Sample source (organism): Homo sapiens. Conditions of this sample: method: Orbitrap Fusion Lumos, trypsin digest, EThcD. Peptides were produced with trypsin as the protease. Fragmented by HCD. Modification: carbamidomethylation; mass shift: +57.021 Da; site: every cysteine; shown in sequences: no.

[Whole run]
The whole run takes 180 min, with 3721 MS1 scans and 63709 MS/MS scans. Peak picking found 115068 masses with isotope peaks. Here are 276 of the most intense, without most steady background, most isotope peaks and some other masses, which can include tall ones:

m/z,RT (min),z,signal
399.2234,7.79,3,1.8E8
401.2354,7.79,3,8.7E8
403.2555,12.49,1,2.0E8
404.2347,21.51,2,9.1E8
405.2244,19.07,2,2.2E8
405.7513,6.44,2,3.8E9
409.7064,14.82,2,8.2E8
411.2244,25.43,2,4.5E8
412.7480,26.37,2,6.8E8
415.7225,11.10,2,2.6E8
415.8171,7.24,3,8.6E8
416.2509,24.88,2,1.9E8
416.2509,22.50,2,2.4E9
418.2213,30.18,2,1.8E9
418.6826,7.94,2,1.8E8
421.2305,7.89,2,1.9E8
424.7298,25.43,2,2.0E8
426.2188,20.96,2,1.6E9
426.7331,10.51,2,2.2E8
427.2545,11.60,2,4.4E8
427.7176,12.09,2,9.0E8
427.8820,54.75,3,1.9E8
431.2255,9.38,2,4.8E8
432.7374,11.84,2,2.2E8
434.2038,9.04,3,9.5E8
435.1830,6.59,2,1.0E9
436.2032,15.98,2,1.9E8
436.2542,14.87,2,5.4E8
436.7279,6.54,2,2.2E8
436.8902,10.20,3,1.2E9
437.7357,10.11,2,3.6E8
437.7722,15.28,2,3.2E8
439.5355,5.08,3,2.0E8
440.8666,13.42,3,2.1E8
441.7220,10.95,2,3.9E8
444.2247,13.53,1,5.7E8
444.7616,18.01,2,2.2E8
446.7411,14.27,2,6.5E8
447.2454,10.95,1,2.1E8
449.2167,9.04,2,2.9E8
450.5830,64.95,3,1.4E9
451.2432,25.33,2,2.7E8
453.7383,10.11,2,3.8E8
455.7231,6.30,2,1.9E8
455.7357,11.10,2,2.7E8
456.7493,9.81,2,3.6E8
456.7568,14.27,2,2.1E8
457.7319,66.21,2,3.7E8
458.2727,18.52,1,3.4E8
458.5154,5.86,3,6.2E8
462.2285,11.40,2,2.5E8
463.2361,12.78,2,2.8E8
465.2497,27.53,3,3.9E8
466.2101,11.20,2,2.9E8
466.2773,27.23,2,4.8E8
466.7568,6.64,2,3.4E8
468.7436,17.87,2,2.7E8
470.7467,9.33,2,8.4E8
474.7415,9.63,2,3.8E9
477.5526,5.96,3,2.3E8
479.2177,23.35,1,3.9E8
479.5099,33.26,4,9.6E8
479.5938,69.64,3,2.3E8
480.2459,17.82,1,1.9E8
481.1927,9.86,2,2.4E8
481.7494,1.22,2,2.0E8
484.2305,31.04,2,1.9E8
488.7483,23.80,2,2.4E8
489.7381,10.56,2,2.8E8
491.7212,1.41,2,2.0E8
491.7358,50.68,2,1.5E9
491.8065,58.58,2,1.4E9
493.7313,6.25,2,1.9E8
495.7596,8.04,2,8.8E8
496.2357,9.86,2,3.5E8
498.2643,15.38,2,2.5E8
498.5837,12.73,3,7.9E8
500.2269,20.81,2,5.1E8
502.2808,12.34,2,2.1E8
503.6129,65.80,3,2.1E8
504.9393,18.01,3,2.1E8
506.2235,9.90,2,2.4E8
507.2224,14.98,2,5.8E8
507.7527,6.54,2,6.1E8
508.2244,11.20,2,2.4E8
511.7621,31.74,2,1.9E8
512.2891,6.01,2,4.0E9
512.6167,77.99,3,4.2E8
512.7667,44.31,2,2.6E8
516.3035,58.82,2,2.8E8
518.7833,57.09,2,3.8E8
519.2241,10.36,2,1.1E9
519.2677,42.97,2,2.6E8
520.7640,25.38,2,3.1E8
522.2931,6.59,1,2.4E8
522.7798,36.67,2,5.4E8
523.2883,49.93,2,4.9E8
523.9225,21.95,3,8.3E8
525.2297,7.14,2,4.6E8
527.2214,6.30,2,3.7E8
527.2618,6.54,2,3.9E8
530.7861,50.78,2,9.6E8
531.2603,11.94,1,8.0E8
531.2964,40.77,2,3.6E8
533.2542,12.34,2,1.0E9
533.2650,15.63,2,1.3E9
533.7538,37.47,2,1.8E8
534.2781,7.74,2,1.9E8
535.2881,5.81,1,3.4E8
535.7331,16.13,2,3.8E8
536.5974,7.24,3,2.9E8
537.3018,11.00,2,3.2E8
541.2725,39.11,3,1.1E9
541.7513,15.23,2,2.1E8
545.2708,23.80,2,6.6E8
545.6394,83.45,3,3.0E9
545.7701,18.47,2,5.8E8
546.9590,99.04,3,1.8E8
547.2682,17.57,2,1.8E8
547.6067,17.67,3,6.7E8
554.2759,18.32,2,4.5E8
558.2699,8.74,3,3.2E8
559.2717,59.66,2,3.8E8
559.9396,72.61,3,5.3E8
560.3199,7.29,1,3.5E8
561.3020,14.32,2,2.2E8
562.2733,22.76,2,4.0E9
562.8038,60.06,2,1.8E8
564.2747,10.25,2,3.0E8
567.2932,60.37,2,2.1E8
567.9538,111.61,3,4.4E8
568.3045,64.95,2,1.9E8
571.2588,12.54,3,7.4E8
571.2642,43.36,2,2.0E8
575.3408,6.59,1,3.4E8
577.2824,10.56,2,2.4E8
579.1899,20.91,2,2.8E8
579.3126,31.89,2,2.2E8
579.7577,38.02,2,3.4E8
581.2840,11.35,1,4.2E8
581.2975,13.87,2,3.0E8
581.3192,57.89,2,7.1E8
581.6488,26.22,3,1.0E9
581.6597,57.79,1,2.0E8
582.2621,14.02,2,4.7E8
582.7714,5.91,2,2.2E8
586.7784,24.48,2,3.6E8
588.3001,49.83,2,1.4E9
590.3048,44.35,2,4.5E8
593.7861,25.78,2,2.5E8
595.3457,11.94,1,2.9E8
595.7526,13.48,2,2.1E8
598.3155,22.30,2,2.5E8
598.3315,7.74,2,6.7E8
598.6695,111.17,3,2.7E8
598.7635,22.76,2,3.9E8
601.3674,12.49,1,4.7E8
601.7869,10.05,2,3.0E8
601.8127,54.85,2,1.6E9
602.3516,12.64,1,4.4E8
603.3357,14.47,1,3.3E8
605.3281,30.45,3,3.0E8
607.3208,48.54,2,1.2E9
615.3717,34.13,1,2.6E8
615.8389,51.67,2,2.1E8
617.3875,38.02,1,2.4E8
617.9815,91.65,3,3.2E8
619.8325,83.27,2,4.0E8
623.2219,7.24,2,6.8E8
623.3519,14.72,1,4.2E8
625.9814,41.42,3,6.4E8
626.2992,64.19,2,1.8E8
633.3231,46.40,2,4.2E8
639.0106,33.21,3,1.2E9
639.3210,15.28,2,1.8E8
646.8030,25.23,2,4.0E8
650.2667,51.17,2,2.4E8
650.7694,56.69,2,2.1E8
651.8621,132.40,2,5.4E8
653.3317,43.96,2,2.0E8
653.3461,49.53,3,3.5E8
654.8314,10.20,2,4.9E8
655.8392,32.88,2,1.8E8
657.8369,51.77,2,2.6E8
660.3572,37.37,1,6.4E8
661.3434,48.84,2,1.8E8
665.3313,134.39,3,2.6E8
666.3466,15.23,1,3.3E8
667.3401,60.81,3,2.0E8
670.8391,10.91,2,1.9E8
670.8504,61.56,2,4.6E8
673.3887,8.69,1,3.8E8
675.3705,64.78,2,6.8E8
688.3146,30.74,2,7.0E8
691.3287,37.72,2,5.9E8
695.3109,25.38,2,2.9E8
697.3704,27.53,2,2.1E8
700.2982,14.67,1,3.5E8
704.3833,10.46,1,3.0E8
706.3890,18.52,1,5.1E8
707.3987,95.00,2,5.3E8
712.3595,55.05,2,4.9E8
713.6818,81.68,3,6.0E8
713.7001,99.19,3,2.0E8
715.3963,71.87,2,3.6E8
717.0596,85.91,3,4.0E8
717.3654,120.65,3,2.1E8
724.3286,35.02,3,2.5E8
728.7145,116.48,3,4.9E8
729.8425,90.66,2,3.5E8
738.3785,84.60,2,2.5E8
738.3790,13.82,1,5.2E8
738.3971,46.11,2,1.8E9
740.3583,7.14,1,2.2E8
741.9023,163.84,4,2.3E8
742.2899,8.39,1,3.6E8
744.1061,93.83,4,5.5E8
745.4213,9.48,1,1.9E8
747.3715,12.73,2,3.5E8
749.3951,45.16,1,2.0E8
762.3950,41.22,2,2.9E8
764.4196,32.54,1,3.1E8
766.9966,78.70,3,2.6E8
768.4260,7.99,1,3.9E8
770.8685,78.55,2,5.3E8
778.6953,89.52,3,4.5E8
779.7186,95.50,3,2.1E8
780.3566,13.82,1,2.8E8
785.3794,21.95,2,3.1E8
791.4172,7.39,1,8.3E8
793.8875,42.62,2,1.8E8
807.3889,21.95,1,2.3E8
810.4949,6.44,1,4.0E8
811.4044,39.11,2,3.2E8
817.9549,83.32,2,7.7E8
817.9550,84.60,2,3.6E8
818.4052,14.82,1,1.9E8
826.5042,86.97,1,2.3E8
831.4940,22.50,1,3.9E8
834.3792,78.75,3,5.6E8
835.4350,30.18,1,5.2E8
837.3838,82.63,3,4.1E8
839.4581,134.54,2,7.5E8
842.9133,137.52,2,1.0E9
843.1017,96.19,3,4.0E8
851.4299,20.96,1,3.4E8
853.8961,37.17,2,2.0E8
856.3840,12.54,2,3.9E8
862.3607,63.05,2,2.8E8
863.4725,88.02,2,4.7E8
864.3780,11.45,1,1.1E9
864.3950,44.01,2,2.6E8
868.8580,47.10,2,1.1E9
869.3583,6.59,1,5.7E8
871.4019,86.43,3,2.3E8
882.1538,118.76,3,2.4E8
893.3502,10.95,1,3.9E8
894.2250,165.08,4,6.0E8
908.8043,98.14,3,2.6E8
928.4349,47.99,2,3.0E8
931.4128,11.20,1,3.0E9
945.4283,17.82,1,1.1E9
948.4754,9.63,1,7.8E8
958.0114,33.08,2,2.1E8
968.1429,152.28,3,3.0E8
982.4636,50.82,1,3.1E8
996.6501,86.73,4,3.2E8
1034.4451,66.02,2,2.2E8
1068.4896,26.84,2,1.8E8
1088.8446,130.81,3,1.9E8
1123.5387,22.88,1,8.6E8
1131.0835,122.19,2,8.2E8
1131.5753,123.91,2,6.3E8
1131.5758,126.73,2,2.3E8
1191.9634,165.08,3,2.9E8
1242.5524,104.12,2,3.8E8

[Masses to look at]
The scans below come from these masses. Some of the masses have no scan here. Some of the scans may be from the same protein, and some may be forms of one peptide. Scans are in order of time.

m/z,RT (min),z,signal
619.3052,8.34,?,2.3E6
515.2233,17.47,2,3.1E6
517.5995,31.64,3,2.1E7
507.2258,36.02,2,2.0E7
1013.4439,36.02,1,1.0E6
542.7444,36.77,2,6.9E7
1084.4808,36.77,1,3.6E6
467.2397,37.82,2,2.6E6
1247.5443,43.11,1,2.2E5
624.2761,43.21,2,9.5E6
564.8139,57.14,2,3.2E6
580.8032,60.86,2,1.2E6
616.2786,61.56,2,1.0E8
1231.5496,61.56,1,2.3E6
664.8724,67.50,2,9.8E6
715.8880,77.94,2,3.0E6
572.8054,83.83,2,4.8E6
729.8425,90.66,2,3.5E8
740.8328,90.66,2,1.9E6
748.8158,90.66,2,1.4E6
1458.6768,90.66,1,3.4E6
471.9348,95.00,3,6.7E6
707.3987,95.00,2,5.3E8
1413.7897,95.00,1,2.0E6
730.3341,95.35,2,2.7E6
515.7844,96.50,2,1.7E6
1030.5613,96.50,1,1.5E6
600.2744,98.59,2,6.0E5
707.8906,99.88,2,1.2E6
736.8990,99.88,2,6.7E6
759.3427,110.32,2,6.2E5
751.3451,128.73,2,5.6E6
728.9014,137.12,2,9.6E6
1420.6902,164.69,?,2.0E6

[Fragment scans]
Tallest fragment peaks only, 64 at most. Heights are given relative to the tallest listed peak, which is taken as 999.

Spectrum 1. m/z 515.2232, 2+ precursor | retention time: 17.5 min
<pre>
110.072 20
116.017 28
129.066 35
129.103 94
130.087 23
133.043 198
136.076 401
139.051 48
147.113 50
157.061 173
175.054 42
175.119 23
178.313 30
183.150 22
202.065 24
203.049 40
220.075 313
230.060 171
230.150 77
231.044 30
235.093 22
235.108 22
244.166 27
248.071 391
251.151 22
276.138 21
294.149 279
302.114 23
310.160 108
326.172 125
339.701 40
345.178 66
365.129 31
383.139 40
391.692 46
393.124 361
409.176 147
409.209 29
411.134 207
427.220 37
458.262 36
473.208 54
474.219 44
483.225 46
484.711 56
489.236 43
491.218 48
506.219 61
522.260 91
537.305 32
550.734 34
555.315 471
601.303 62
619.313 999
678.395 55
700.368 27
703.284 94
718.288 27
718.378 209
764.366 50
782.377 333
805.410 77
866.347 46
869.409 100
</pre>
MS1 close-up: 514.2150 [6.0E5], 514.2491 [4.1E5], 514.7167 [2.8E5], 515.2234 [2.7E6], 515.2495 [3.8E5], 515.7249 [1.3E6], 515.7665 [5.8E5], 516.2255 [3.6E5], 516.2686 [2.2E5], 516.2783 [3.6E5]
Possible identities:
1. CSYPLDM(ox)K - near certain, 99%
Protein: Uromodulin (UMOD, P07911)
Matched peaks: 129.103: y1-H2O; 130.087: y1-NH3; 133.043: a1; 136.076: imm(Y); 147.113: y1; 220.075: a2; 230.060: b2-H2O; 230.150: y2-CH4SO; 248.071: b2; 276.138: y2-H2O; 294.149: y2; 310.160: y5++; 326.172: int. PLD; 345.178: y3-CH4SO; 383.139: a3; 391.692: y6++; 393.124: b3-H2O; 409.176: y3; 411.134: b3; 458.262: y4-CH4SO; 473.208: int. PLDM(ox); 483.225: precursor-CH4SO++; 489.236: int. YPLD; 506.219: precursor-H2O++; 522.260: y4; 555.315: y5-CH4SO; 601.303: y5-H2O; 619.313: y5; 718.288: b6-H2O; 718.378: y6-CH4SO; 764.366: y6-H2O; 782.377: y6; 805.410: y7-CH4SO; 869.409: y7

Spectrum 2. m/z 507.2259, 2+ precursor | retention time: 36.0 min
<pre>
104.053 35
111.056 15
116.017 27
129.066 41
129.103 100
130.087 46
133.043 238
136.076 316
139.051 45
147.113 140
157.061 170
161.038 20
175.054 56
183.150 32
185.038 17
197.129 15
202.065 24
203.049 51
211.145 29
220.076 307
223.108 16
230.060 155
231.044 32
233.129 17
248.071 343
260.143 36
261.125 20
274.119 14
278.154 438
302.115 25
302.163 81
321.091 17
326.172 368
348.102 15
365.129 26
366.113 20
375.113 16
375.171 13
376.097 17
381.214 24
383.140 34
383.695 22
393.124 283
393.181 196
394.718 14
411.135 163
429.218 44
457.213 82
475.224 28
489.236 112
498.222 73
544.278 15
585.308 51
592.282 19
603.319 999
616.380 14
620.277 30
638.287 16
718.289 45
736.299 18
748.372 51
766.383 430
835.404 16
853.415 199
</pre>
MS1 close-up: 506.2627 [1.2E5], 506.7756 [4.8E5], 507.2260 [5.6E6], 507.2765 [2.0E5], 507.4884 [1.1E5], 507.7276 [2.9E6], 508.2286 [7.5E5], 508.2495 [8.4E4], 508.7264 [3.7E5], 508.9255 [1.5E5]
Relative to scan 1, the neutral mass is about 15.99 Da lighter. Recurring here: that scan's b2, b3 and y1. Shifted by that mass, divided by the ion's charge: scan 1's y2 to 278.154, y3 to 393.181, y5 to 603.319, y5++ to 302.163, y6 to 766.383.
Possible identities:
1. CSYPLDMK - near certain, 99%
Protein: Uromodulin (UMOD, P07911)
Matched peaks: 104.053: imm(M); 129.103: y1-H2O; 130.087: y1-NH3; 133.043: a1; 136.076: imm(Y); 147.113: y1; 183.150: int. PL-CO; 211.145: int. PL; 220.076: a2; 230.060: b2-H2O; 248.071: b2; 260.143: y2-H2O; 261.125: y2-NH3; 278.154: y2; 302.163: y5++; 326.172: int. PLD; 375.171: y3-H2O; 383.140: a3; 383.695: y6++; 393.124: b3-H2O; 393.181: y3; 411.135: b3; 457.213: int. PLDM; 489.236: y4-NH3; 498.222: precursor-H2O++; 585.308: y5-H2O; 603.319: y5; 718.289: b6-H2O; 736.299: b6; 748.372: y6-H2O; 766.383: y6; 835.404: y7-H2O; 853.415: y7

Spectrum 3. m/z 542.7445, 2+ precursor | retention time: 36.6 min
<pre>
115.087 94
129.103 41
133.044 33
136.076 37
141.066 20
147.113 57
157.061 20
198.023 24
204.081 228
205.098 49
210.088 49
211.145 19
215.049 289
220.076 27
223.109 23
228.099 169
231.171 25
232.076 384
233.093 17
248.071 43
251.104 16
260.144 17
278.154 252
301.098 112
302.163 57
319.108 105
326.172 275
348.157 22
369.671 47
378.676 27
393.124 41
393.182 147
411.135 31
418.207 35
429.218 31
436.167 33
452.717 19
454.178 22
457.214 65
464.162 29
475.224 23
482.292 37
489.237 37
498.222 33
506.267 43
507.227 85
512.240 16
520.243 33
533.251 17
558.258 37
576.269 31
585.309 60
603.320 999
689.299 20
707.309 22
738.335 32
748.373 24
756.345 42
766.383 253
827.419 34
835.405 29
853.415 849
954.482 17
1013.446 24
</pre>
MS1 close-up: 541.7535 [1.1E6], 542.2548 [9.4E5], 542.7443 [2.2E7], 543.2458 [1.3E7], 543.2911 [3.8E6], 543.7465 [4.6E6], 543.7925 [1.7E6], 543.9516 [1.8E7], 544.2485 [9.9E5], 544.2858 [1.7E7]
Compared with scan 2, this peptide measures about 71.04 Da heavier. The peaks in common include that scan's y1, y2, y3, y5, y5++, y6 and y7. Shifted by that mass: scan 2's b2 to 319.108 (b3 here).
Possible identities:
1. ACSYPLDMK - near certain, 99%
Protein: Uromodulin (UMOD, P07911)
Matched peaks: 129.103: y1-H2O; 133.044: imm(C(cam)); 136.076: imm(Y); 147.113: y1; 204.081: a2; 211.145: int. PL; 220.076: int. CS-CO; 223.109: int. SY-CO; 232.076: b2; 233.093: int. SY-H2O; 248.071: int. CS; 251.104: int. SY; 260.144: y2-H2O; 278.154: y2; 301.098: b3-H2O; 302.163: y5++; 319.108: b3; 326.172: int. PLD; 348.157: int. SYP; 393.124: int. CSY-H2O; 393.182: y3; 411.135: int. CSY; 418.207: y7-H2O++; 457.214: int. PLDM; 464.162: b4-H2O; 489.237: y4-NH3; 498.222: y8-H2O++; 506.267: y4; 507.227: y8++; 585.309: y5-H2O; 603.320: y5; 748.373: y6-H2O; 766.383: y6; 835.405: y7-H2O; 853.415: y7; 1013.446: y8

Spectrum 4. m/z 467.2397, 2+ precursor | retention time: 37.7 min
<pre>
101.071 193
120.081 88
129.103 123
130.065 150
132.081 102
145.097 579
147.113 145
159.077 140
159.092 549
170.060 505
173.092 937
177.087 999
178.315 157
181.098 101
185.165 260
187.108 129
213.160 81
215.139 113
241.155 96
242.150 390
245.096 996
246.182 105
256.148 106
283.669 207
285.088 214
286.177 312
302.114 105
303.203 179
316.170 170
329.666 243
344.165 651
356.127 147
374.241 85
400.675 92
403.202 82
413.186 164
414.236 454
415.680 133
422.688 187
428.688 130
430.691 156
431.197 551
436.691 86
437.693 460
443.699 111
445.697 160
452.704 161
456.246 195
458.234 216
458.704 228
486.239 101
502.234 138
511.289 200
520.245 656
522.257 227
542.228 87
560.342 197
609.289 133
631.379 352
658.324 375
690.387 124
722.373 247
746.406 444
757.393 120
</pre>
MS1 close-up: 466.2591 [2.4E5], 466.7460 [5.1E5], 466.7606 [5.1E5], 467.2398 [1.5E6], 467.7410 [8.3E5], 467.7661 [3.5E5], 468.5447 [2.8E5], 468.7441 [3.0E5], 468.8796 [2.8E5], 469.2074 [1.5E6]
Possible identities:
1. TALQPM(ox)VSA - near certain, 98%
Protein: Uromodulin (UMOD, P07911)
Matched peaks: 101.071: imm(Q); 145.097: a2; 159.077: y2-H2O; 173.092: b2; 177.087: y2; 286.177: b3; 344.165: int. PM(ox)V; 414.236: b4; 431.197: int. PM(ox)VS; 456.246: y5-CH4SO; 458.234: precursor-H2O++; 486.239: int. LQPM(ox); 502.234: y5-H2O; 511.289: b5; 520.245: y5; 658.324: b6; 757.393: b7

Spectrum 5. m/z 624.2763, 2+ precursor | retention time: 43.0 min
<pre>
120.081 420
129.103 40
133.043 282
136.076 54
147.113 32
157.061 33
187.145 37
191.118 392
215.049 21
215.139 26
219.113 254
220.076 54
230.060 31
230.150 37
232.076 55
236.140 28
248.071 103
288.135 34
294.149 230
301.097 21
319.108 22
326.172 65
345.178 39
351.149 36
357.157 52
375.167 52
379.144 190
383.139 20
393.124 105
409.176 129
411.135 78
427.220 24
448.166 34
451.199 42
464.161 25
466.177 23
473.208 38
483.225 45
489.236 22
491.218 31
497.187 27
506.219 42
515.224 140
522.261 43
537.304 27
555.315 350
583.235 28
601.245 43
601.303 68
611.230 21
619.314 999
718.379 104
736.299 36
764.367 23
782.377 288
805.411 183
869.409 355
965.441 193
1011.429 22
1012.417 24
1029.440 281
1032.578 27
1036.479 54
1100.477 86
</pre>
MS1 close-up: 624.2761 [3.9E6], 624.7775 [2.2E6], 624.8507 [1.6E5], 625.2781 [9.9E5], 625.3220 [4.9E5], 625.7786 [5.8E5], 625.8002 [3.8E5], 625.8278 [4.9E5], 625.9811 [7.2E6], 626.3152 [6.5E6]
Compared with scan 1, this peptide measures about 218.11 Da heavier. The peaks in common include scan 1's y1, y2, y3, y4, y5, y6 and y7. Moved by the same mass: scan 1's b2 to 466.177 (b4 here).
Possible identities:
1. FACSYPLDM(ox)K - near certain, 99%
Protein: Uromodulin (UMOD, P07911)
Matched peaks: 120.081: imm(F); 129.103: y1-H2O; 133.043: imm(C(cam)); 136.076: imm(Y); 147.113: y1; 191.118: a2; 219.113: b2; 220.076: int. CS-CO; 230.060: int. CS-H2O; 230.150: y2-CH4SO; 232.076: int. AC; 248.071: int. CS; 294.149: y2; 301.097: int. ACS-H2O; 319.108: int. ACS; 326.172: int. PLD; 345.178: y3-CH4SO; 351.149: a3; 379.144: b3; 393.124: int. CSY-H2O; 409.176: y3; 411.135: int. CSY; 448.166: b4-H2O; 466.177: b4; 473.208: int. PLDM(ox); 483.225: y8-CH4SO++; 489.236: int. YPLD; 506.219: y8-H2O++; 515.224: y8++; 522.261: y4; 555.315: y5-CH4SO; 601.303: y5-H2O; 611.230: b5-H2O; 619.314: y5; 718.379: y6-CH4SO; 764.367: y6-H2O; 782.377: y6; 805.411: y7-CH4SO; 869.409: y7; 965.441: y8-CH4SO; 1011.429: y8-H2O; 1012.417: y8-NH3; 1029.440: y8; 1036.479: y9-CH4SO; 1100.477: y9

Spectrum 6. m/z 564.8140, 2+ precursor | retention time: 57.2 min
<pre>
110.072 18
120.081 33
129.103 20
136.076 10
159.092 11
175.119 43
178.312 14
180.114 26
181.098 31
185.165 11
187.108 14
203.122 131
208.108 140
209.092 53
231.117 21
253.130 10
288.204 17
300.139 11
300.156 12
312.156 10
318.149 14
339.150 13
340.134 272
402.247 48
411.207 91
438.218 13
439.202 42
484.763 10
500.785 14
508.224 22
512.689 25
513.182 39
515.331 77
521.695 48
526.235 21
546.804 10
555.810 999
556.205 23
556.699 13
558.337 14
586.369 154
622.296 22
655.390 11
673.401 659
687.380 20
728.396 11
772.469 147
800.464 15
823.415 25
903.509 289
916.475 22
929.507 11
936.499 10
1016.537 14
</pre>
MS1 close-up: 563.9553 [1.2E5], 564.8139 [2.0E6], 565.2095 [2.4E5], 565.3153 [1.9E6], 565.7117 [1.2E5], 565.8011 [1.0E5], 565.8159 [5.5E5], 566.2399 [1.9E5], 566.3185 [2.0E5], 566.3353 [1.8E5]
Possible identities:
1. QPMVSALNIR - near certain, 99%
Protein: Uromodulin (UMOD, P07911)
Matched peaks: 175.119: y1; 187.108: int. VS; 203.122: int. MV-CO; 208.108: b2-H2O; 209.092: b2-NH3; 231.117: int. MV; 288.204: y2; 300.139: int. MVS-H2O; 318.149: int. MVS; 339.150: b3-H2O; 340.134: b3-NH3; 402.247: y3; 438.218: b4-H2O; 439.202: b4-NH3; 500.785: y9++; 515.331: y4; 526.235: b5-NH3; 555.810: precursor-H2O++; 586.369: y5; 655.390: y6-H2O; 673.401: y6; 772.469: y7; 823.415: b8-H2O; 903.509: y8; 936.499: b9-H2O

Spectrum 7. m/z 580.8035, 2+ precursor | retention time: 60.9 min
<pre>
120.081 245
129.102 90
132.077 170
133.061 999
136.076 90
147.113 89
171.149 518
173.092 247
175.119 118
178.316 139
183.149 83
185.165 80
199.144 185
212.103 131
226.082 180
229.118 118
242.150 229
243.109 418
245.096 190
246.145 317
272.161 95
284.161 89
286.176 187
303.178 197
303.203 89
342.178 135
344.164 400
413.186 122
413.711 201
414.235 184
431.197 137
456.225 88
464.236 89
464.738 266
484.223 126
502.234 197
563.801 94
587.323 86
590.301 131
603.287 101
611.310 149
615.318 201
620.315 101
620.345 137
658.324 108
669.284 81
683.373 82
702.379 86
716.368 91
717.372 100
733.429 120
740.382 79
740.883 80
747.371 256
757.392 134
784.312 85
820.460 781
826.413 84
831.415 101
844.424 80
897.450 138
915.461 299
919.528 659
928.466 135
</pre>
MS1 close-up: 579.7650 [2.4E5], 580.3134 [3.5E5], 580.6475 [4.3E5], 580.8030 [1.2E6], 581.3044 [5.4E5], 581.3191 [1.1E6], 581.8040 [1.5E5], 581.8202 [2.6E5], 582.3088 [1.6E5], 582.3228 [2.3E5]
Compared with scan 4, this peptide measures about 227.13 Da heavier. Shared peaks include scan 4's b2, b3, b4, b6 and b7. Moved by the same mass: that scan's y5 to 747.371 (y7 here).
Possible identities:
1. TALQPM(ox)VSALN - very likely, 90%
2. TALQP(ox)MVSALN - long shot, 5%
The peaks do not settle the modification site.
Protein: Uromodulin (UMOD, P07911)
Matched peaks (first sequence): 133.061: y1; 173.092: b2; 229.118: y2-NH3; 246.145: y2; 272.161: int. SAL; 286.176: b3; 344.164: int. PM(ox)V; 414.235: b4; 431.197: int. PM(ox)VS; 502.234: int. PM(ox)VSA; 615.318: int. PM(ox)VSAL; 658.324: b6; 683.373: y7-CH4SO; 747.371: y7; 757.392: b7; 826.413: b8-H2O; 844.424: b8; 897.450: b9-H2O; 915.461: b9

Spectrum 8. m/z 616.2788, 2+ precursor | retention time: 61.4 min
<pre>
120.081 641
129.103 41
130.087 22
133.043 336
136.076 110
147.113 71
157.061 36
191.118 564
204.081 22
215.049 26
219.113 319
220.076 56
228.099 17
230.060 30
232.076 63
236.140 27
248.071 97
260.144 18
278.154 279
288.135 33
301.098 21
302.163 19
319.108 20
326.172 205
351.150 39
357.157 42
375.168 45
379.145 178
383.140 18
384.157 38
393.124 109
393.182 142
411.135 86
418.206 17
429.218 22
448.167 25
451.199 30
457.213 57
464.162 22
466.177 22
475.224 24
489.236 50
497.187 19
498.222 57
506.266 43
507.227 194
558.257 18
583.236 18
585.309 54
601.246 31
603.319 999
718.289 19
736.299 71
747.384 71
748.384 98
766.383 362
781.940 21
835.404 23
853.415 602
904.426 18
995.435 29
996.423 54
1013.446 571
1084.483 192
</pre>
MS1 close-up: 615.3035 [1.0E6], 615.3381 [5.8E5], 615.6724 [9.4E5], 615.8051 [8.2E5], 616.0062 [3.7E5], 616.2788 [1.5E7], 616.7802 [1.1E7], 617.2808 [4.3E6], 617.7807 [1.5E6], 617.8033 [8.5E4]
Against scan 5, this peptide measures about 15.99 Da lighter. Shared peaks include scan 5's b2, b3, b4 and y1. Shifted by that mass: that scan's y2 to 278.154, y3 to 393.182, y4 to 506.266, y5 to 603.319, y6 to 766.383.
Possible identities:
1. FACSYPLDMK - near certain, 99%
Protein: Uromodulin (UMOD, P07911)
Matched peaks: 120.081: imm(F); 129.103: y1-H2O; 130.087: y1-NH3; 133.043: imm(C(cam)); 136.076: imm(Y); 147.113: y1; 191.118: a2; 204.081: int. AC-CO; 219.113: b2; 220.076: int. CS-CO; 230.060: int. CS-H2O; 232.076: int. AC; 248.071: int. CS; 260.144: y2-H2O; 278.154: y2; 301.098: int. ACS-H2O; 302.163: y5++; 319.108: int. ACS; 326.172: int. PLD; 351.150: a3; 375.168: y3-H2O; 379.145: b3; 393.124: int. CSY-H2O; 393.182: y3; 411.135: int. CSY; 418.206: y7-H2O++; 448.167: b4-H2O; 457.213: int. PLDM; 466.177: b4; 489.236: y4-NH3; 498.222: y8-H2O++; 506.266: y4; 507.227: y8++; 585.309: y5-H2O; 603.319: y5; 766.383: y6; 835.404: y7-H2O; 853.415: y7; 995.435: y8-H2O; 996.423: y8-NH3; 1013.446: y8; 1084.483: y9

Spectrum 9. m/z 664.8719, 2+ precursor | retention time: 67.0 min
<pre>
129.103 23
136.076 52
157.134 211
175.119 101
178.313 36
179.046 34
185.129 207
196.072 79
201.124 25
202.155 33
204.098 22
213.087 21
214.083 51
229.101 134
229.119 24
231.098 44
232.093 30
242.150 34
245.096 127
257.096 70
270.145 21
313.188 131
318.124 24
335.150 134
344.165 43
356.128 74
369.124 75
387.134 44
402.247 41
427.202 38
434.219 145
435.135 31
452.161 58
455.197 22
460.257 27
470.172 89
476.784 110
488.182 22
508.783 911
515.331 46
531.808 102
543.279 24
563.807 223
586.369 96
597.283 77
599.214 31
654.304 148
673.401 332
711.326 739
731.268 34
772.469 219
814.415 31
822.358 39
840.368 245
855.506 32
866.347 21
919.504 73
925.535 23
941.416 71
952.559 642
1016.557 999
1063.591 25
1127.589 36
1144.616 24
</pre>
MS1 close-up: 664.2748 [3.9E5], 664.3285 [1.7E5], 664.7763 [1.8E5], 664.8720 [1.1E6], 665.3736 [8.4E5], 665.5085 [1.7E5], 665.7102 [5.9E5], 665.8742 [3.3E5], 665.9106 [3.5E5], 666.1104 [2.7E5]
Compared with scan 6, the neutral mass is about 200.12 Da heavier. Recurring here: that scan's y1, y3, y4, y5, y6 and y7.
Possible identities:
1. ALQPM(ox)VSALNIR - near certain, 99%
Protein: Uromodulin (UMOD, P07911)
Matched peaks: 157.134: a2; 175.119: y1; 185.129: b2; 242.150: int. LQ; 245.096: int. PM(ox); 313.188: b3; 344.165: int. PM(ox)V; 402.247: y3; 460.257: y8++; 476.784: y9-CH4SO++; 508.783: y9++; 515.331: y4; 563.807: y10-H2O++; 586.369: y5; 673.401: y6; 772.469: y7; 814.415: b8; 855.506: y8-CH4SO; 919.504: y8; 952.559: y9-CH4SO; 1016.557: y9; 1127.589: y10-NH3; 1144.616: y10

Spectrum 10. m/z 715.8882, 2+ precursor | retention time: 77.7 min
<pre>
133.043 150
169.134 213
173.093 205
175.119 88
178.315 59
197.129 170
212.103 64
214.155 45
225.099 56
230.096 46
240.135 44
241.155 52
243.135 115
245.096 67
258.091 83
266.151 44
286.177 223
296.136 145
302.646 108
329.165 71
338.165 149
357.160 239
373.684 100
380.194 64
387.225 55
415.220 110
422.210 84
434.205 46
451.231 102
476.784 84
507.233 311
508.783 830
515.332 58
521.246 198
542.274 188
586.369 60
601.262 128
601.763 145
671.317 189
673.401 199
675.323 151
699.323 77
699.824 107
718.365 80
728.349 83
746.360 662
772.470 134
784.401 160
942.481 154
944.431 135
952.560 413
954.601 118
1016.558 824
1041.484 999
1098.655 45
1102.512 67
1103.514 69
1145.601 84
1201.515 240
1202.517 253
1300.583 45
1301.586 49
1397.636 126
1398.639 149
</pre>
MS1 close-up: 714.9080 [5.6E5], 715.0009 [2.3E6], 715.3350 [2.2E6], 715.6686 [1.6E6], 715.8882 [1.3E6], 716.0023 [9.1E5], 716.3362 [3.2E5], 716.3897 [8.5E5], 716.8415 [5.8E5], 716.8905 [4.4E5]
Compared with scan 9, the neutral mass is about 102.03 Da heavier. Shared peaks include scan 9's y1, y4, y5, y6, y7, y9 and y9++. Moved by the same mass: scan 9's b3 to 415.220 (b4 here).
Possible identities:
1. TALQ(deam)PM(ox)VSALNIR - very likely, 95%
Protein: Uromodulin (UMOD, P07911)
Matched peaks: 173.093: b2; 175.119: y1; 286.177: b3; 387.225: a4; 415.220: b4; 476.784: y9-CH4SO++; 508.783: y9++; 515.332: y4; 586.369: y5; 673.401: y6; 772.470: y7; 952.560: y9-CH4SO; 1016.558: y9; 1145.601: y10

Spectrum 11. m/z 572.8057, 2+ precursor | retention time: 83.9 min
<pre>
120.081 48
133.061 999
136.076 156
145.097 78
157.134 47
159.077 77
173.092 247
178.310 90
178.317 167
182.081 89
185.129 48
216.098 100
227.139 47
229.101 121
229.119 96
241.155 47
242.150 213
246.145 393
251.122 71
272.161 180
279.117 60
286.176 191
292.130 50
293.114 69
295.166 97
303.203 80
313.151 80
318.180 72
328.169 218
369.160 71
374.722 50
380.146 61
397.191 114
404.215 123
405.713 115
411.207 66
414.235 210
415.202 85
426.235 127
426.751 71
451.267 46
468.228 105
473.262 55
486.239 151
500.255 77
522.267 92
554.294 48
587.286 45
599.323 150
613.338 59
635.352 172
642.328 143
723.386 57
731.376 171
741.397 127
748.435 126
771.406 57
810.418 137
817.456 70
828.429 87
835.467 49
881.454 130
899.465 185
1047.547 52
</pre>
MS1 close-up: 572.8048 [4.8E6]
Relative to scan 7, this peptide measures about 16.00 Da lighter. The peaks in common include scan 7's b2, b3, b4, y1 and y2. Moved by the same mass: that scan's b6 to 642.328, b7 to 741.397, b8 to 828.429, b9 to 899.465, y7 to 731.376.
Possible identities:
1. TALQPMVSALN - near certain, 99%
Protein: Uromodulin (UMOD, P07911)
Matched peaks: 133.061: y1; 145.097: a2; 157.134: int. AL-CO; 159.077: int. SA; 173.092: b2; 185.129: int. AL; 229.101: int. PM; 229.119: y2-NH3; 242.150: int. LQ; 246.145: y2; 272.161: int. SAL; 286.176: b3; 328.169: int. PMV; 404.215: y4; 414.235: b4; 415.202: int. PMVS; 486.239: int. PMVSA; 599.323: int. PMVSAL; 642.328: b6; 723.386: b7-H2O; 731.376: y7; 741.397: b7; 810.418: b8-H2O; 828.429: b8; 881.454: b9-H2O; 899.465: b9

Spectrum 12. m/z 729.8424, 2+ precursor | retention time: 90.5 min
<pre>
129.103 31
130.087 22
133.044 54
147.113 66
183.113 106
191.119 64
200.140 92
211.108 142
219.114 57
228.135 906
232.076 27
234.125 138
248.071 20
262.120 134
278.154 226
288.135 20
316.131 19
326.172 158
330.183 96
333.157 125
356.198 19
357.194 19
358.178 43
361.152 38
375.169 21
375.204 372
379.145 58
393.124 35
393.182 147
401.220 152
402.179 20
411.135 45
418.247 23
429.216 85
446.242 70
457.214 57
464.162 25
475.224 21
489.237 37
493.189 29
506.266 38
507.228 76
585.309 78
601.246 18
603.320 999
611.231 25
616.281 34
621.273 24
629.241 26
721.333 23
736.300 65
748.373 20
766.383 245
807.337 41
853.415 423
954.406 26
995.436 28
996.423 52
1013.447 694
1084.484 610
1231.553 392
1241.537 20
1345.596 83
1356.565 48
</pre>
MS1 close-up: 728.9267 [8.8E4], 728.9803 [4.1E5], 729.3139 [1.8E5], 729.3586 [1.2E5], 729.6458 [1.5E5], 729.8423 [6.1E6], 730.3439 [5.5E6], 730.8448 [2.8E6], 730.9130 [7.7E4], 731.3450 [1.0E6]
Against scan 8, the neutral mass is about 227.13 Da heavier. Shared peaks include that scan's y3, y4, y5, y6, y7, y8, y8++ and y9. Moved by the same mass: scan 8's b2 to 446.242 (b4 here).
Possible identities:
1. INFACSYPLDMK - near certain, 99%
Protein: Uromodulin (UMOD, P07911)
Matched peaks: 129.103: y1-H2O; 130.087: y1-NH3; 133.044: imm(C(cam)); 147.113: y1; 191.119: int. FA-CO; 200.140: a2; 211.108: b2-NH3; 219.114: int. FA; 228.135: b2; 232.076: int. AC; 234.125: int. NF-CO; 248.071: int. CS; 262.120: int. NF; 278.154: y2; 326.172: int. PLD; 333.157: int. NFA; 357.194: b3-H2O; 358.178: b3-NH3; 375.169: y3-H2O; 375.204: b3; 379.145: int. FAC; 393.124: int. CSY-H2O; 393.182: y3; 411.135: int. CSY; 418.247: a4; 429.216: b4-NH3; 446.242: b4; 457.214: int. PLDM; 489.237: y4-NH3; 493.189: int. NFAC; 506.266: y4; 507.228: y8++; 585.309: y5-H2O; 603.320: y5; 616.281: y10++; 721.333: precursor-NH3++; 748.373: y6-H2O; 766.383: y6; 853.415: y7; 995.436: y8-H2O; 996.423: y8-NH3; 1013.447: y8; 1084.484: y9; 1231.553: y10; 1345.596: y11

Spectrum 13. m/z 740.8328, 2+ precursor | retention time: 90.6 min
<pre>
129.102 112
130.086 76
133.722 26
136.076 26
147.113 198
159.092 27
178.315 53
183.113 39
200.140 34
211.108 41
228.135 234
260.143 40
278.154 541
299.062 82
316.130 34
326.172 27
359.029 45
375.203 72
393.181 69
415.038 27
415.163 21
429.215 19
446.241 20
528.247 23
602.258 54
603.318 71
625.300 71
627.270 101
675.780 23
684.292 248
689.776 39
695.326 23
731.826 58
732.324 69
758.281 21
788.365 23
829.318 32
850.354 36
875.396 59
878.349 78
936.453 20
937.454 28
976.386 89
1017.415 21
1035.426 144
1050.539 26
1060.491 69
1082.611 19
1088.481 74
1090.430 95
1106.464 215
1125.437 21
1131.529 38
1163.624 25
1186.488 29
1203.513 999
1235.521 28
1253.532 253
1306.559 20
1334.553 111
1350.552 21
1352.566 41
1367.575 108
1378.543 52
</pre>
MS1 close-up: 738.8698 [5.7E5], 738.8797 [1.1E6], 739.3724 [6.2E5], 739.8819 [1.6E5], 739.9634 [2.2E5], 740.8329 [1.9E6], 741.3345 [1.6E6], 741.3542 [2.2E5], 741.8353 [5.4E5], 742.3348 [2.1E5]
Relative to scan 12, the neutral mass is about 21.98 Da heavier. The peaks in common include scan 12's b2, b3, b4, y1 and y2. Moved by the same mass: scan 12's y3 to 415.163, y4 to 528.247, y5 to 625.300, y6 to 788.365, y7 to 875.396.
Possible identities:
1. INFACSYPLDMK plus a sodium ion in place of a proton (+21.982 Da), site not determined - very likely, 90%
Protein: Uromodulin (UMOD, P07911)
Matched peaks: 129.102: y1-H2O; 130.086: y1-NH3; 136.076: imm(Y); 147.113: y1; 200.140: a2; 211.108: b2-NH3; 228.135: b2; 260.143: y2-H2O; 278.154: y2; 375.203: b3; 415.163: y3; 429.215: b4-NH3; 446.241: b4; 528.247: y4; 625.300: y5; 627.270: y10++; 675.780: y11-NH3++; 684.292: y11++; 731.826: precursor-H2O++; 732.324: precursor-NH3++; 788.365: y6; 875.396: y7; 1017.415: y8-H2O; 1035.426: y8; 1106.464: y9; 1186.488: b10-NH3; 1203.513: b10; 1235.521: y10-H2O; 1253.532: y10; 1306.559: a11; 1334.553: b11; 1350.552: y11-NH3; 1367.575: y11

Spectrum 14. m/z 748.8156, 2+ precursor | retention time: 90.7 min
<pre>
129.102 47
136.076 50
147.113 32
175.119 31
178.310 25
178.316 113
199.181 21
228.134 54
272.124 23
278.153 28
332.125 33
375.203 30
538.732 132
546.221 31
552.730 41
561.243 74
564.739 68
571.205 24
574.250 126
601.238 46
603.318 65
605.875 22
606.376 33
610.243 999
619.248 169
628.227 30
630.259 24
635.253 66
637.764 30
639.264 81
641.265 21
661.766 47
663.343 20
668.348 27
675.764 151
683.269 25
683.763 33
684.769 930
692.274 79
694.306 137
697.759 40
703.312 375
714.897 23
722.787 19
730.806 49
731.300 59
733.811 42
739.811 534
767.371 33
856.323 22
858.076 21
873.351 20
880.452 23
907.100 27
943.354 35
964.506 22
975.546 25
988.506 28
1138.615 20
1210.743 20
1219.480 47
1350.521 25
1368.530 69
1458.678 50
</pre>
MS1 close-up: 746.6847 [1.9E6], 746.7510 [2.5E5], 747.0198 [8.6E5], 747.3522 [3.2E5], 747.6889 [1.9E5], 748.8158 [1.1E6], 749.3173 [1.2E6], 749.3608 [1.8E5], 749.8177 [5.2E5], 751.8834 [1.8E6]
Possible identities:
1. INFACSYPLDMK with a calcium ion in place of two protons (+37.947 Da); the site is not settled - toss-up, 45%
2. something unlisted - toss-up, 55%
Protein: Uromodulin (UMOD, P07911), if the peptide is right
Matched peaks: 129.102: y1-H2O; 136.076: imm(Y); 147.113: y1; 228.134: b2; 278.153: y2; 375.203: b3; 635.253: y10++; 641.265: y5; 683.269: y11-H2O++; 683.763: y11-NH3++; 692.274: y11++; 739.811: precursor-H2O++; 873.351: y7-H2O; 1219.480: b10; 1350.521: b11

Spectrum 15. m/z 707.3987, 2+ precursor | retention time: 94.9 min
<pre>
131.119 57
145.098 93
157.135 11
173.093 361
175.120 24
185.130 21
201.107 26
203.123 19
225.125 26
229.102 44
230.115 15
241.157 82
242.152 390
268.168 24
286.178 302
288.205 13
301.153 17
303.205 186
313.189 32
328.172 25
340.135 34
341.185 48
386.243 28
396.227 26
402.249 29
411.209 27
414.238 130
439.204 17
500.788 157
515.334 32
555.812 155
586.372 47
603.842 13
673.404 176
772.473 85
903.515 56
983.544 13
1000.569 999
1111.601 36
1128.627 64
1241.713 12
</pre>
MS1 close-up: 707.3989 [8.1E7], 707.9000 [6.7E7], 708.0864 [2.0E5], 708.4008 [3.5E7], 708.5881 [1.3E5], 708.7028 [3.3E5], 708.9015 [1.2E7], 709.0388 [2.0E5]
Against scan 11, the neutral mass is about 269.19 Da heavier. Shared peaks include scan 11's b2, b3 and b4. Moved by the same mass: that scan's y1 to 402.249 (y3 here), y2 to 515.334 (y4 here), y4 to 673.404 (y6 here), y7 to 1000.569 (y9 here).
Possible identities:
1. TALQPMVSALNIR - near certain, 99%
Protein: Uromodulin (UMOD, P07911)
Matched peaks: 145.098: a2; 157.135: int. AL-CO; 173.093: b2; 175.120: y1; 185.130: int. AL; 201.107: int. PM-CO; 229.102: int. PM; 242.152: int. LQ; 268.168: b3-H2O; 286.178: b3; 288.205: y2; 313.189: int. ALQ; 328.172: int. PMV; 386.243: a4; 396.227: b4-H2O; 402.249: y3; 414.238: b4; 500.788: y9++; 515.334: y4; 555.812: y10-H2O++; 586.372: y5; 673.404: y6; 772.473: y7; 903.515: y8; 983.544: y9-NH3; 1000.569: y9; 1111.601: y10-NH3; 1128.627: y10; 1241.713: y11

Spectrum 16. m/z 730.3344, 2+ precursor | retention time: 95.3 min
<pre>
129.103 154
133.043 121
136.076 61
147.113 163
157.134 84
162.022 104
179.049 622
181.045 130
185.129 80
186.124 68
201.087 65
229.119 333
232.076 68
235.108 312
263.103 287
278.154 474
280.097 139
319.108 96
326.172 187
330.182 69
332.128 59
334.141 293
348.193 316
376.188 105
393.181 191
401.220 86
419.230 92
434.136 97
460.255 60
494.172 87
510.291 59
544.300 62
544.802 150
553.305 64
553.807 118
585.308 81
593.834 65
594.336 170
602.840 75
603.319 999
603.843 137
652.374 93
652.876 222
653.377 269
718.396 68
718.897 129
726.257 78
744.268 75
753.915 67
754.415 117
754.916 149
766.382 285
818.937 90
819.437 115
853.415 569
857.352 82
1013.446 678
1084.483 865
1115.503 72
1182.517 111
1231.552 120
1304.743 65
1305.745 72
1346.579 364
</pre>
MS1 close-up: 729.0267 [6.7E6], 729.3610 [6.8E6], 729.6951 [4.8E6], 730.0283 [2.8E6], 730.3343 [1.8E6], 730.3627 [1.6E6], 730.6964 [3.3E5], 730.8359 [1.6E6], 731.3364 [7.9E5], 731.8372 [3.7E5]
Against scan 12, the neutral mass is about 0.98 Da heavier. The peaks in common include that scan's y2, y3, y5, y6, y7, y8, y9 and y10. Moved by the same mass: scan 12's b2 to 229.119, b3 to 376.188, y11 to 1346.579.
Possible identities:
1. IN(deam)FACSYPLDMK - near certain, 99%
Protein: Uromodulin (UMOD, P07911)
Matched peaks: 129.103: y1-H2O; 133.043: imm(C(cam)); 136.076: imm(Y); 147.113: y1; 229.119: b2; 232.076: int. AC; 235.108: int. N(deam)F-CO; 263.103: int. N(deam)F; 278.154: y2; 319.108: int. ACS; 326.172: int. PLD; 334.141: int. N(deam)FA; 348.193: a3; 376.188: b3; 393.181: y3; 494.172: int. N(deam)FAC; 585.308: y5-H2O; 603.319: y5; 766.382: y6; 853.415: y7; 857.352: b7; 1013.446: y8; 1084.483: y9; 1182.517: b10; 1231.552: y10; 1346.579: y11

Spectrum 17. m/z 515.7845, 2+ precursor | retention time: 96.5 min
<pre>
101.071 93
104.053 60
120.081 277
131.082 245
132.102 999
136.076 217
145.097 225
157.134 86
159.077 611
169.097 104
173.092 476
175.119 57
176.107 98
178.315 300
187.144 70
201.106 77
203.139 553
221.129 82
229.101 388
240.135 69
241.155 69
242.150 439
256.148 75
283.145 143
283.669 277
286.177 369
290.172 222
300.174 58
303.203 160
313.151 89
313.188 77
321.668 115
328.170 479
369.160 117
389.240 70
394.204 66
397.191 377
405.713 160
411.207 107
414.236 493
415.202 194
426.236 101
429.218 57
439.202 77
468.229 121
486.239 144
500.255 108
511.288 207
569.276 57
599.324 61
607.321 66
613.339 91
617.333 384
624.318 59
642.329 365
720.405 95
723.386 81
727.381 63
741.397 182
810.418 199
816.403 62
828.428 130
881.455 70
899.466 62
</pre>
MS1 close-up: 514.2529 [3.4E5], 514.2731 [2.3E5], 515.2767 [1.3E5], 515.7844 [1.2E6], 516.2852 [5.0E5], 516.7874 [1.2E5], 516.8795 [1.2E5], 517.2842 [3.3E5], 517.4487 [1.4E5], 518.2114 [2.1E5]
Relative to scan 11, this peptide measures about 114.04 Da lighter. Shared peaks include scan 11's b2, b3, b4, b6, b7, b8 and b9. Shifted by that mass: scan 11's y2 to 132.102 (y1 here), y4 to 290.172 (y3 here), y7 to 617.333 (y6 here).
Possible identities:
1. TALQPMVSAL - near certain, 99%
Protein: Uromodulin (UMOD, P07911)
Matched peaks: 101.071: imm(Q); 104.053: imm(M); 131.082: int. SA-CO; 132.102: y1; 145.097: a2; 159.077: int. SA; 173.092: b2; 201.106: int. PM-CO; 203.139: y2; 229.101: int. PM; 242.150: int. LQ; 286.177: b3; 290.172: y3; 313.188: int. ALQ; 328.170: int. PMV; 389.240: y4; 414.236: b4; 415.202: int. PMVS; 486.239: int. PMVSA; 511.288: b5; 599.324: y6-H2O; 617.333: y6; 624.318: b6-H2O; 642.329: b6; 723.386: b7-H2O; 727.381: y7-H2O; 741.397: b7; 810.418: b8-H2O; 828.428: b8; 881.455: b9-H2O; 899.466: b9

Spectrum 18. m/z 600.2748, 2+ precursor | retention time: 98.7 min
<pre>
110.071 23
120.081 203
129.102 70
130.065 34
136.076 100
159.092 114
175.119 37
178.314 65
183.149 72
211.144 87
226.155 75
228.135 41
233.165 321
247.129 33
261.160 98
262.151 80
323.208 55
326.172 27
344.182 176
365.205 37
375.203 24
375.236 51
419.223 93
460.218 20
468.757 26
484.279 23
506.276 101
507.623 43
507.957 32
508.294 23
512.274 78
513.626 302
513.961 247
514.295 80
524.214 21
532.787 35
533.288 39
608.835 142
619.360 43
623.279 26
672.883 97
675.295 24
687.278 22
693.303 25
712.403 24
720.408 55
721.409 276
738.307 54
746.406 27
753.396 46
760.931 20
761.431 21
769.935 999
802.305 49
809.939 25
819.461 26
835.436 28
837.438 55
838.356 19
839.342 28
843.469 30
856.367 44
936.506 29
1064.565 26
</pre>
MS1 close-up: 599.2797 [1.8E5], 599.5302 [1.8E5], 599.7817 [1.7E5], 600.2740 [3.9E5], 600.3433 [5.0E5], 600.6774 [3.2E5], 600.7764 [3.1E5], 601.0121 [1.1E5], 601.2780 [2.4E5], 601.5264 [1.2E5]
Against scan 12, the neutral mass is about 259.14 Da lighter. The peaks in common include that scan's b2 and b3. Moved by the same mass: scan 12's y4 to 247.129 (y2 here), y5 to 344.182 (y3 here).
Possible identities:
1. INFACSYPLD - very likely, 85%
2. something unlisted - long shot, 15%
Protein: Uromodulin (UMOD, P07911)
Matched peaks: 120.081: imm(F); 136.076: imm(Y); 228.135: b2; 247.129: y2; 326.172: y3-H2O; 344.182: y3; 375.203: b3; 675.295: b6-H2O; 693.303: b6; 838.356: b7-H2O; 839.342: b7-NH3; 856.367: b7

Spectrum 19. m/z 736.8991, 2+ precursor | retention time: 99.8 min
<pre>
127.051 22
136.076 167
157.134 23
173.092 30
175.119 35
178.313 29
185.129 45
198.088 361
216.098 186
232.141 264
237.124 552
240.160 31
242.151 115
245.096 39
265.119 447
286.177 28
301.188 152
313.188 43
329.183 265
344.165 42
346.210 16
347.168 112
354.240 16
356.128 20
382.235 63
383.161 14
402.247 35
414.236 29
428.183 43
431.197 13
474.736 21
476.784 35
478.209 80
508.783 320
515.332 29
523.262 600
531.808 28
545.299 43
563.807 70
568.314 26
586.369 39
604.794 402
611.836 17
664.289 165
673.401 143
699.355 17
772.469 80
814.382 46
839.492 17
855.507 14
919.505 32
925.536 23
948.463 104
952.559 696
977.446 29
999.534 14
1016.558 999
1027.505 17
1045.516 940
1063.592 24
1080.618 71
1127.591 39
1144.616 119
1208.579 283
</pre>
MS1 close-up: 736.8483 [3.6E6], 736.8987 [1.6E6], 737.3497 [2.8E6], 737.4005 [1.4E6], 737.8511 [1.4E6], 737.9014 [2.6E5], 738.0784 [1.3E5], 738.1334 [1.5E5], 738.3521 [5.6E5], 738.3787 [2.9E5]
Relative to scan 10, this peptide measures about 42.02 Da heavier. Shared peaks include that scan's y1, y4, y5, y6, y7, y9 and y9++.
Possible identities:
1. (carb)-TALQPM(ox)VSALNIR - very likely, 90%
Protein: Uromodulin (UMOD, P07911)
Matched peaks: 175.119: y1; 198.088: b2-H2O; 216.098: b2; 301.188: a3; 313.188: int. ALQ; 329.183: b3; 344.165: int. PM(ox)V; 402.247: y3; 431.197: int. PM(ox)VS; 476.784: y9-CH4SO++; 508.783: y9++; 515.332: y4; 563.807: y10-H2O++; 586.369: y5; 673.401: y6; 772.469: y7; 855.507: y8-CH4SO; 919.505: y8; 952.559: y9-CH4SO; 999.534: y9-NH3; 1016.558: y9; 1080.618: y10-CH4SO; 1127.591: y10-NH3; 1144.616: y10

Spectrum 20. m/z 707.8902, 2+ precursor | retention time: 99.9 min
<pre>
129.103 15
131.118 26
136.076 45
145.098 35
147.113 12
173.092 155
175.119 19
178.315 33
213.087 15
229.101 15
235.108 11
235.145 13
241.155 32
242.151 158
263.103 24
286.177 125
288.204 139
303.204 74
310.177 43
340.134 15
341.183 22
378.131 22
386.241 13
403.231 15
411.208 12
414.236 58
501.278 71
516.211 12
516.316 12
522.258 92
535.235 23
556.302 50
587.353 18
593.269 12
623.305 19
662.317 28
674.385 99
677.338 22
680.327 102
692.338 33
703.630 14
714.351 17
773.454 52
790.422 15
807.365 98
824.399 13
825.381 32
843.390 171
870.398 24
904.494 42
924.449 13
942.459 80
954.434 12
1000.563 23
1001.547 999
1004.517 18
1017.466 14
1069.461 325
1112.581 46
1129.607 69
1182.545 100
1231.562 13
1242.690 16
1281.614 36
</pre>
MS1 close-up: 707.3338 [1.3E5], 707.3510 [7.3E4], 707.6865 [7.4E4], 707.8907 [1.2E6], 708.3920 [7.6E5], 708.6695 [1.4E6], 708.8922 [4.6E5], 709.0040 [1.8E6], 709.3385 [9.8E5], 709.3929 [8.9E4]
Compared with scan 15, this peptide measures about 0.98 Da heavier. Shared peaks include that scan's b2, b3, b4, y1 and y2. Moved by the same mass: that scan's y3 to 403.231, y4 to 516.316, y5 to 587.353, y6 to 674.385, y7 to 773.454.
Possible identities:
1. TALQPMVSALN(deam)IR - near certain, 99%
Protein: Uromodulin (UMOD, P07911)
Matched peaks: 145.098: a2; 173.092: b2; 175.119: y1; 229.101: int. PM; 242.151: int. LQ; 286.177: b3; 288.204: y2; 386.241: a4; 403.231: y3; 414.236: b4; 501.278: y9++; 516.316: y4; 556.302: y10-H2O++; 587.353: y5; 674.385: y6; 773.454: y7; 904.494: y8; 1001.547: y9; 1112.581: y10-NH3; 1129.607: y10; 1242.690: y11

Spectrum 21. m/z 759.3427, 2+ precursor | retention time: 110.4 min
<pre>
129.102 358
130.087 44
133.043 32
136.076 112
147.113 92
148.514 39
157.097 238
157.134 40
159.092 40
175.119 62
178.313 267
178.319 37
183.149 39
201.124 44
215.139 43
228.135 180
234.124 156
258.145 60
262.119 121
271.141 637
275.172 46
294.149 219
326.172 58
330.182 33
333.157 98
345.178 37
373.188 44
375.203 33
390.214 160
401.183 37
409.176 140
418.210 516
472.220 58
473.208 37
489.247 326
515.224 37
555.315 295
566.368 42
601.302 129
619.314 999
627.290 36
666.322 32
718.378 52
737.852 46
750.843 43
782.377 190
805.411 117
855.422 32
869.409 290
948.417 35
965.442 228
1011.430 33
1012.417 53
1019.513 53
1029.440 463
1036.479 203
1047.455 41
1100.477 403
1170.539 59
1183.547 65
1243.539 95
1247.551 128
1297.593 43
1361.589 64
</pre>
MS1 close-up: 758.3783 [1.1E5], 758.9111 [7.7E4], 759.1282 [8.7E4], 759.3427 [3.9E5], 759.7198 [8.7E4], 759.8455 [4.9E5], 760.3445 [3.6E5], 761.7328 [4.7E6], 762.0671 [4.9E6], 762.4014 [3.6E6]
Relative to scan 5, this peptide measures about 270.13 Da heavier. Recurring here: that scan's y2, y3, y5, y6, y7, y8, y8++ and y9. Shifted by that mass: that scan's b2 to 489.247 (b4 here).
Possible identities:
1. (carb)-INFACSYPLDM(ox)K - very likely, 90%
Protein: Uromodulin (UMOD, P07911)
Matched peaks: 129.102: a1; 130.087: y1-NH3; 133.043: imm(C(cam)); 136.076: imm(Y); 147.113: y1; 157.097: b1; 234.124: int. NF-CO; 262.119: int. NF; 271.141: b2; 294.149: y2; 326.172: int. PLD; 333.157: int. NFA; 345.178: y3-CH4SO; 390.214: a3; 401.183: b3-NH3; 409.176: y3; 418.210: b3; 472.220: b4-NH3; 473.208: int. PLDM(ox); 489.247: b4; 515.224: y8++; 555.315: y5-CH4SO; 601.302: y5-H2O; 619.314: y5; 718.378: y6-CH4SO; 782.377: y6; 805.411: y7-CH4SO; 869.409: y7; 965.442: y8-CH4SO; 1011.430: y8-H2O; 1012.417: y8-NH3; 1029.440: y8; 1036.479: y9-CH4SO; 1100.477: y9; 1183.547: y10-CH4SO; 1247.551: y10; 1297.593: y11-CH4SO; 1361.589: y11

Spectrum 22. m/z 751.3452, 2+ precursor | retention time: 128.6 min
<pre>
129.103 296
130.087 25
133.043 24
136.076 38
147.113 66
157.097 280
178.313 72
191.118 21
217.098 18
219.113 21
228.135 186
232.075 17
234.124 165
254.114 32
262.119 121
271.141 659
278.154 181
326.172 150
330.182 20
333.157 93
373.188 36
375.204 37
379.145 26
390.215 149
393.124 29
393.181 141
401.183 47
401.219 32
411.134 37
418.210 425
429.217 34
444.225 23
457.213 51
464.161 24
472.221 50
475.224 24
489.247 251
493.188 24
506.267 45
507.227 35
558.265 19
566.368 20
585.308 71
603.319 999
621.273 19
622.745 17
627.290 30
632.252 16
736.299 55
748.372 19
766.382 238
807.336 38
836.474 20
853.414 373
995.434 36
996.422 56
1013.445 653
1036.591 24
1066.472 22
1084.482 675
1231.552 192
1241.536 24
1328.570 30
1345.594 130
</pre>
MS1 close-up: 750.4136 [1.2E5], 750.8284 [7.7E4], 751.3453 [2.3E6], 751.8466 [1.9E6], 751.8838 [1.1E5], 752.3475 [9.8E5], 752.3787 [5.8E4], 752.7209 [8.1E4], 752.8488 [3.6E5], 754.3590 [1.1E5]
Relative to scan 21, the neutral mass is about 16.00 Da lighter. Recurring here: that scan's b1, b2, b3, b4 and y1. Shifted by that mass: scan 21's y2 to 278.154, y3 to 393.181, y5 to 603.319, y6 to 766.382, y7 to 853.414.
Possible identities:
1. (carb)-INFACSYPLDMK - likely, 80%
2. something unlisted - long shot, 20%
Protein: Uromodulin (UMOD, P07911), if the peptide is right
Matched peaks: 129.103: a1; 130.087: y1-NH3; 133.043: imm(C(cam)); 136.076: imm(Y); 147.113: y1; 157.097: b1; 191.118: int. FA-CO; 219.113: int. FA; 232.075: int. AC; 234.124: int. NF-CO; 254.114: b2-NH3; 262.119: int. NF; 271.141: b2; 278.154: y2; 326.172: int. PLD; 333.157: int. NFA; 379.145: int. FAC; 390.215: a3; 393.124: int. CSY-H2O; 393.181: y3; 401.183: b3-NH3; 411.134: int. CSY; 418.210: b3; 457.213: int. PLDM; 472.221: b4-NH3; 489.247: b4; 493.188: int. NFAC; 506.267: y4; 507.227: y8++; 585.308: y5-H2O; 603.319: y5; 632.252: b5-NH3; 748.372: y6-H2O; 766.382: y6; 853.414: y7; 995.434: y8-H2O; 996.422: b8; 1013.445: y8; 1066.472: y9-H2O; 1084.482: y9; 1231.552: y10; 1328.570: y11-NH3; 1345.594: y11

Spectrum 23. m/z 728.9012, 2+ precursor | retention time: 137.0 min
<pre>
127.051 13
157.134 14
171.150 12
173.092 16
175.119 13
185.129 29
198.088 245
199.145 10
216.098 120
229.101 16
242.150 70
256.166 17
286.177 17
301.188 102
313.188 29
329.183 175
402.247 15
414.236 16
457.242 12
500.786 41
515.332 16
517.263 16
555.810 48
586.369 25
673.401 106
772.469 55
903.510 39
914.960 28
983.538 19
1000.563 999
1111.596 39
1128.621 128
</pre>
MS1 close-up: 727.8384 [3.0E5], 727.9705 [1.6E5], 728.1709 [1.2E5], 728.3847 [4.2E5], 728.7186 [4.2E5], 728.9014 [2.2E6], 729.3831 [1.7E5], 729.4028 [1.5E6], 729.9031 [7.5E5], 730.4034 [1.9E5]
Against scan 19, this peptide measures about 16.00 Da lighter. The peaks in common include scan 19's b2, b3, y1, y3, y4, y5, y6 and y7. Moved by the same mass, divided by the ion's charge: that scan's y8 to 903.510, y9 to 1000.563, y9++ to 500.786, y10 to 1128.621.
Possible identities:
1. (carb)-TALQPMVSALNIR - very likely, 90%
Protein: Uromodulin (UMOD, P07911)
Matched peaks: 157.134: int. AL-CO; 175.119: y1; 185.129: int. AL; 198.088: b2-H2O; 216.098: b2; 229.101: int. PM; 242.150: int. LQ; 301.188: a3; 313.188: int. ALQ; 329.183: b3; 402.247: y3; 457.242: b4; 500.786: y9++; 515.332: y4; 555.810: y10-H2O++; 586.369: y5; 673.401: y6; 772.469: y7; 903.510: y8; 983.538: y9-NH3; 1000.563: y9; 1111.596: y10-NH3; 1128.621: y10

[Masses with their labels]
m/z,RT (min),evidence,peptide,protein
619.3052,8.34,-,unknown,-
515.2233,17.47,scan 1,CSYPLDM(ox)K,UMOD
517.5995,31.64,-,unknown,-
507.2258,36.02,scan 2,CSYPLDMK,UMOD
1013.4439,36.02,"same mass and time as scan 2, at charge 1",CSYPLDMK,UMOD
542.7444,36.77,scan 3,ACSYPLDMK,UMOD
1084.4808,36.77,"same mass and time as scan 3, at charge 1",ACSYPLDMK,UMOD
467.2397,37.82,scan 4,TALQPM(ox)VSA,UMOD
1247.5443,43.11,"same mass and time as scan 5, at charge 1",FACSYPLDM(ox)K,UMOD
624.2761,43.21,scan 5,FACSYPLDM(ox)K,UMOD
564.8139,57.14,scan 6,QPMVSALNIR,UMOD
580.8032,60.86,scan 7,TALQPM(ox)VSALN (site uncertain),UMOD
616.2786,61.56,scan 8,FACSYPLDMK,UMOD
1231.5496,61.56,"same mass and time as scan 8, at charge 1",FACSYPLDMK,UMOD
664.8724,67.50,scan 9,ALQPM(ox)VSALNIR,UMOD
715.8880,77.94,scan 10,TALQ(deam)PM(ox)VSALNIR,UMOD
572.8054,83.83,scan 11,TALQPMVSALN,UMOD
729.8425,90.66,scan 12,INFACSYPLDMK,UMOD
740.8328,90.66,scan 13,"INFACSYPLDMK plus a sodium ion in place of a proton (+21.982 Da), site not determined",UMOD
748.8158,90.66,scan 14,INFACSYPLDMK with a calcium ion in place of two protons (+37.947 Da); the site is not settled (only a guess),"UMOD, if the peptide is right"
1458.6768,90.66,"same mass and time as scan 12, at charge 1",INFACSYPLDMK,UMOD
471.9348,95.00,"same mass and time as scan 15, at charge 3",TALQPMVSALNIR,UMOD
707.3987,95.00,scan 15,TALQPMVSALNIR,UMOD
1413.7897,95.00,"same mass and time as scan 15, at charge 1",TALQPMVSALNIR,UMOD
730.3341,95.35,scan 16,IN(deam)FACSYPLDMK,UMOD
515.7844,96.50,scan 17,TALQPMVSAL,UMOD
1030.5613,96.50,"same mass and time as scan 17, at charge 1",TALQPMVSAL,UMOD
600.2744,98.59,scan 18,INFACSYPLD,UMOD
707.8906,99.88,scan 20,TALQPMVSALN(deam)IR,UMOD
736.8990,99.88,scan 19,(carb)-TALQPM(ox)VSALNIR,UMOD
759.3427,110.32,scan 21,(carb)-INFACSYPLDM(ox)K,UMOD
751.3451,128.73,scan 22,(carb)-INFACSYPLDMK (uncertain),"UMOD, if the peptide is right"
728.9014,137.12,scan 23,(carb)-TALQPMVSALNIR,UMOD
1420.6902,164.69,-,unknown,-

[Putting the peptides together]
- Scans 1, 2, 3, 4, 5, 6, 7, 8, 9, 10, 11, 12, 13, 15, 16, 17, 18, 19, 20, 21 and 23: 11 peptides of Uromodulin (UMOD, P07911). These scans cover residues 421-432 and 437-449 of its 640 residues. Scans 14 and 22 may belong here too.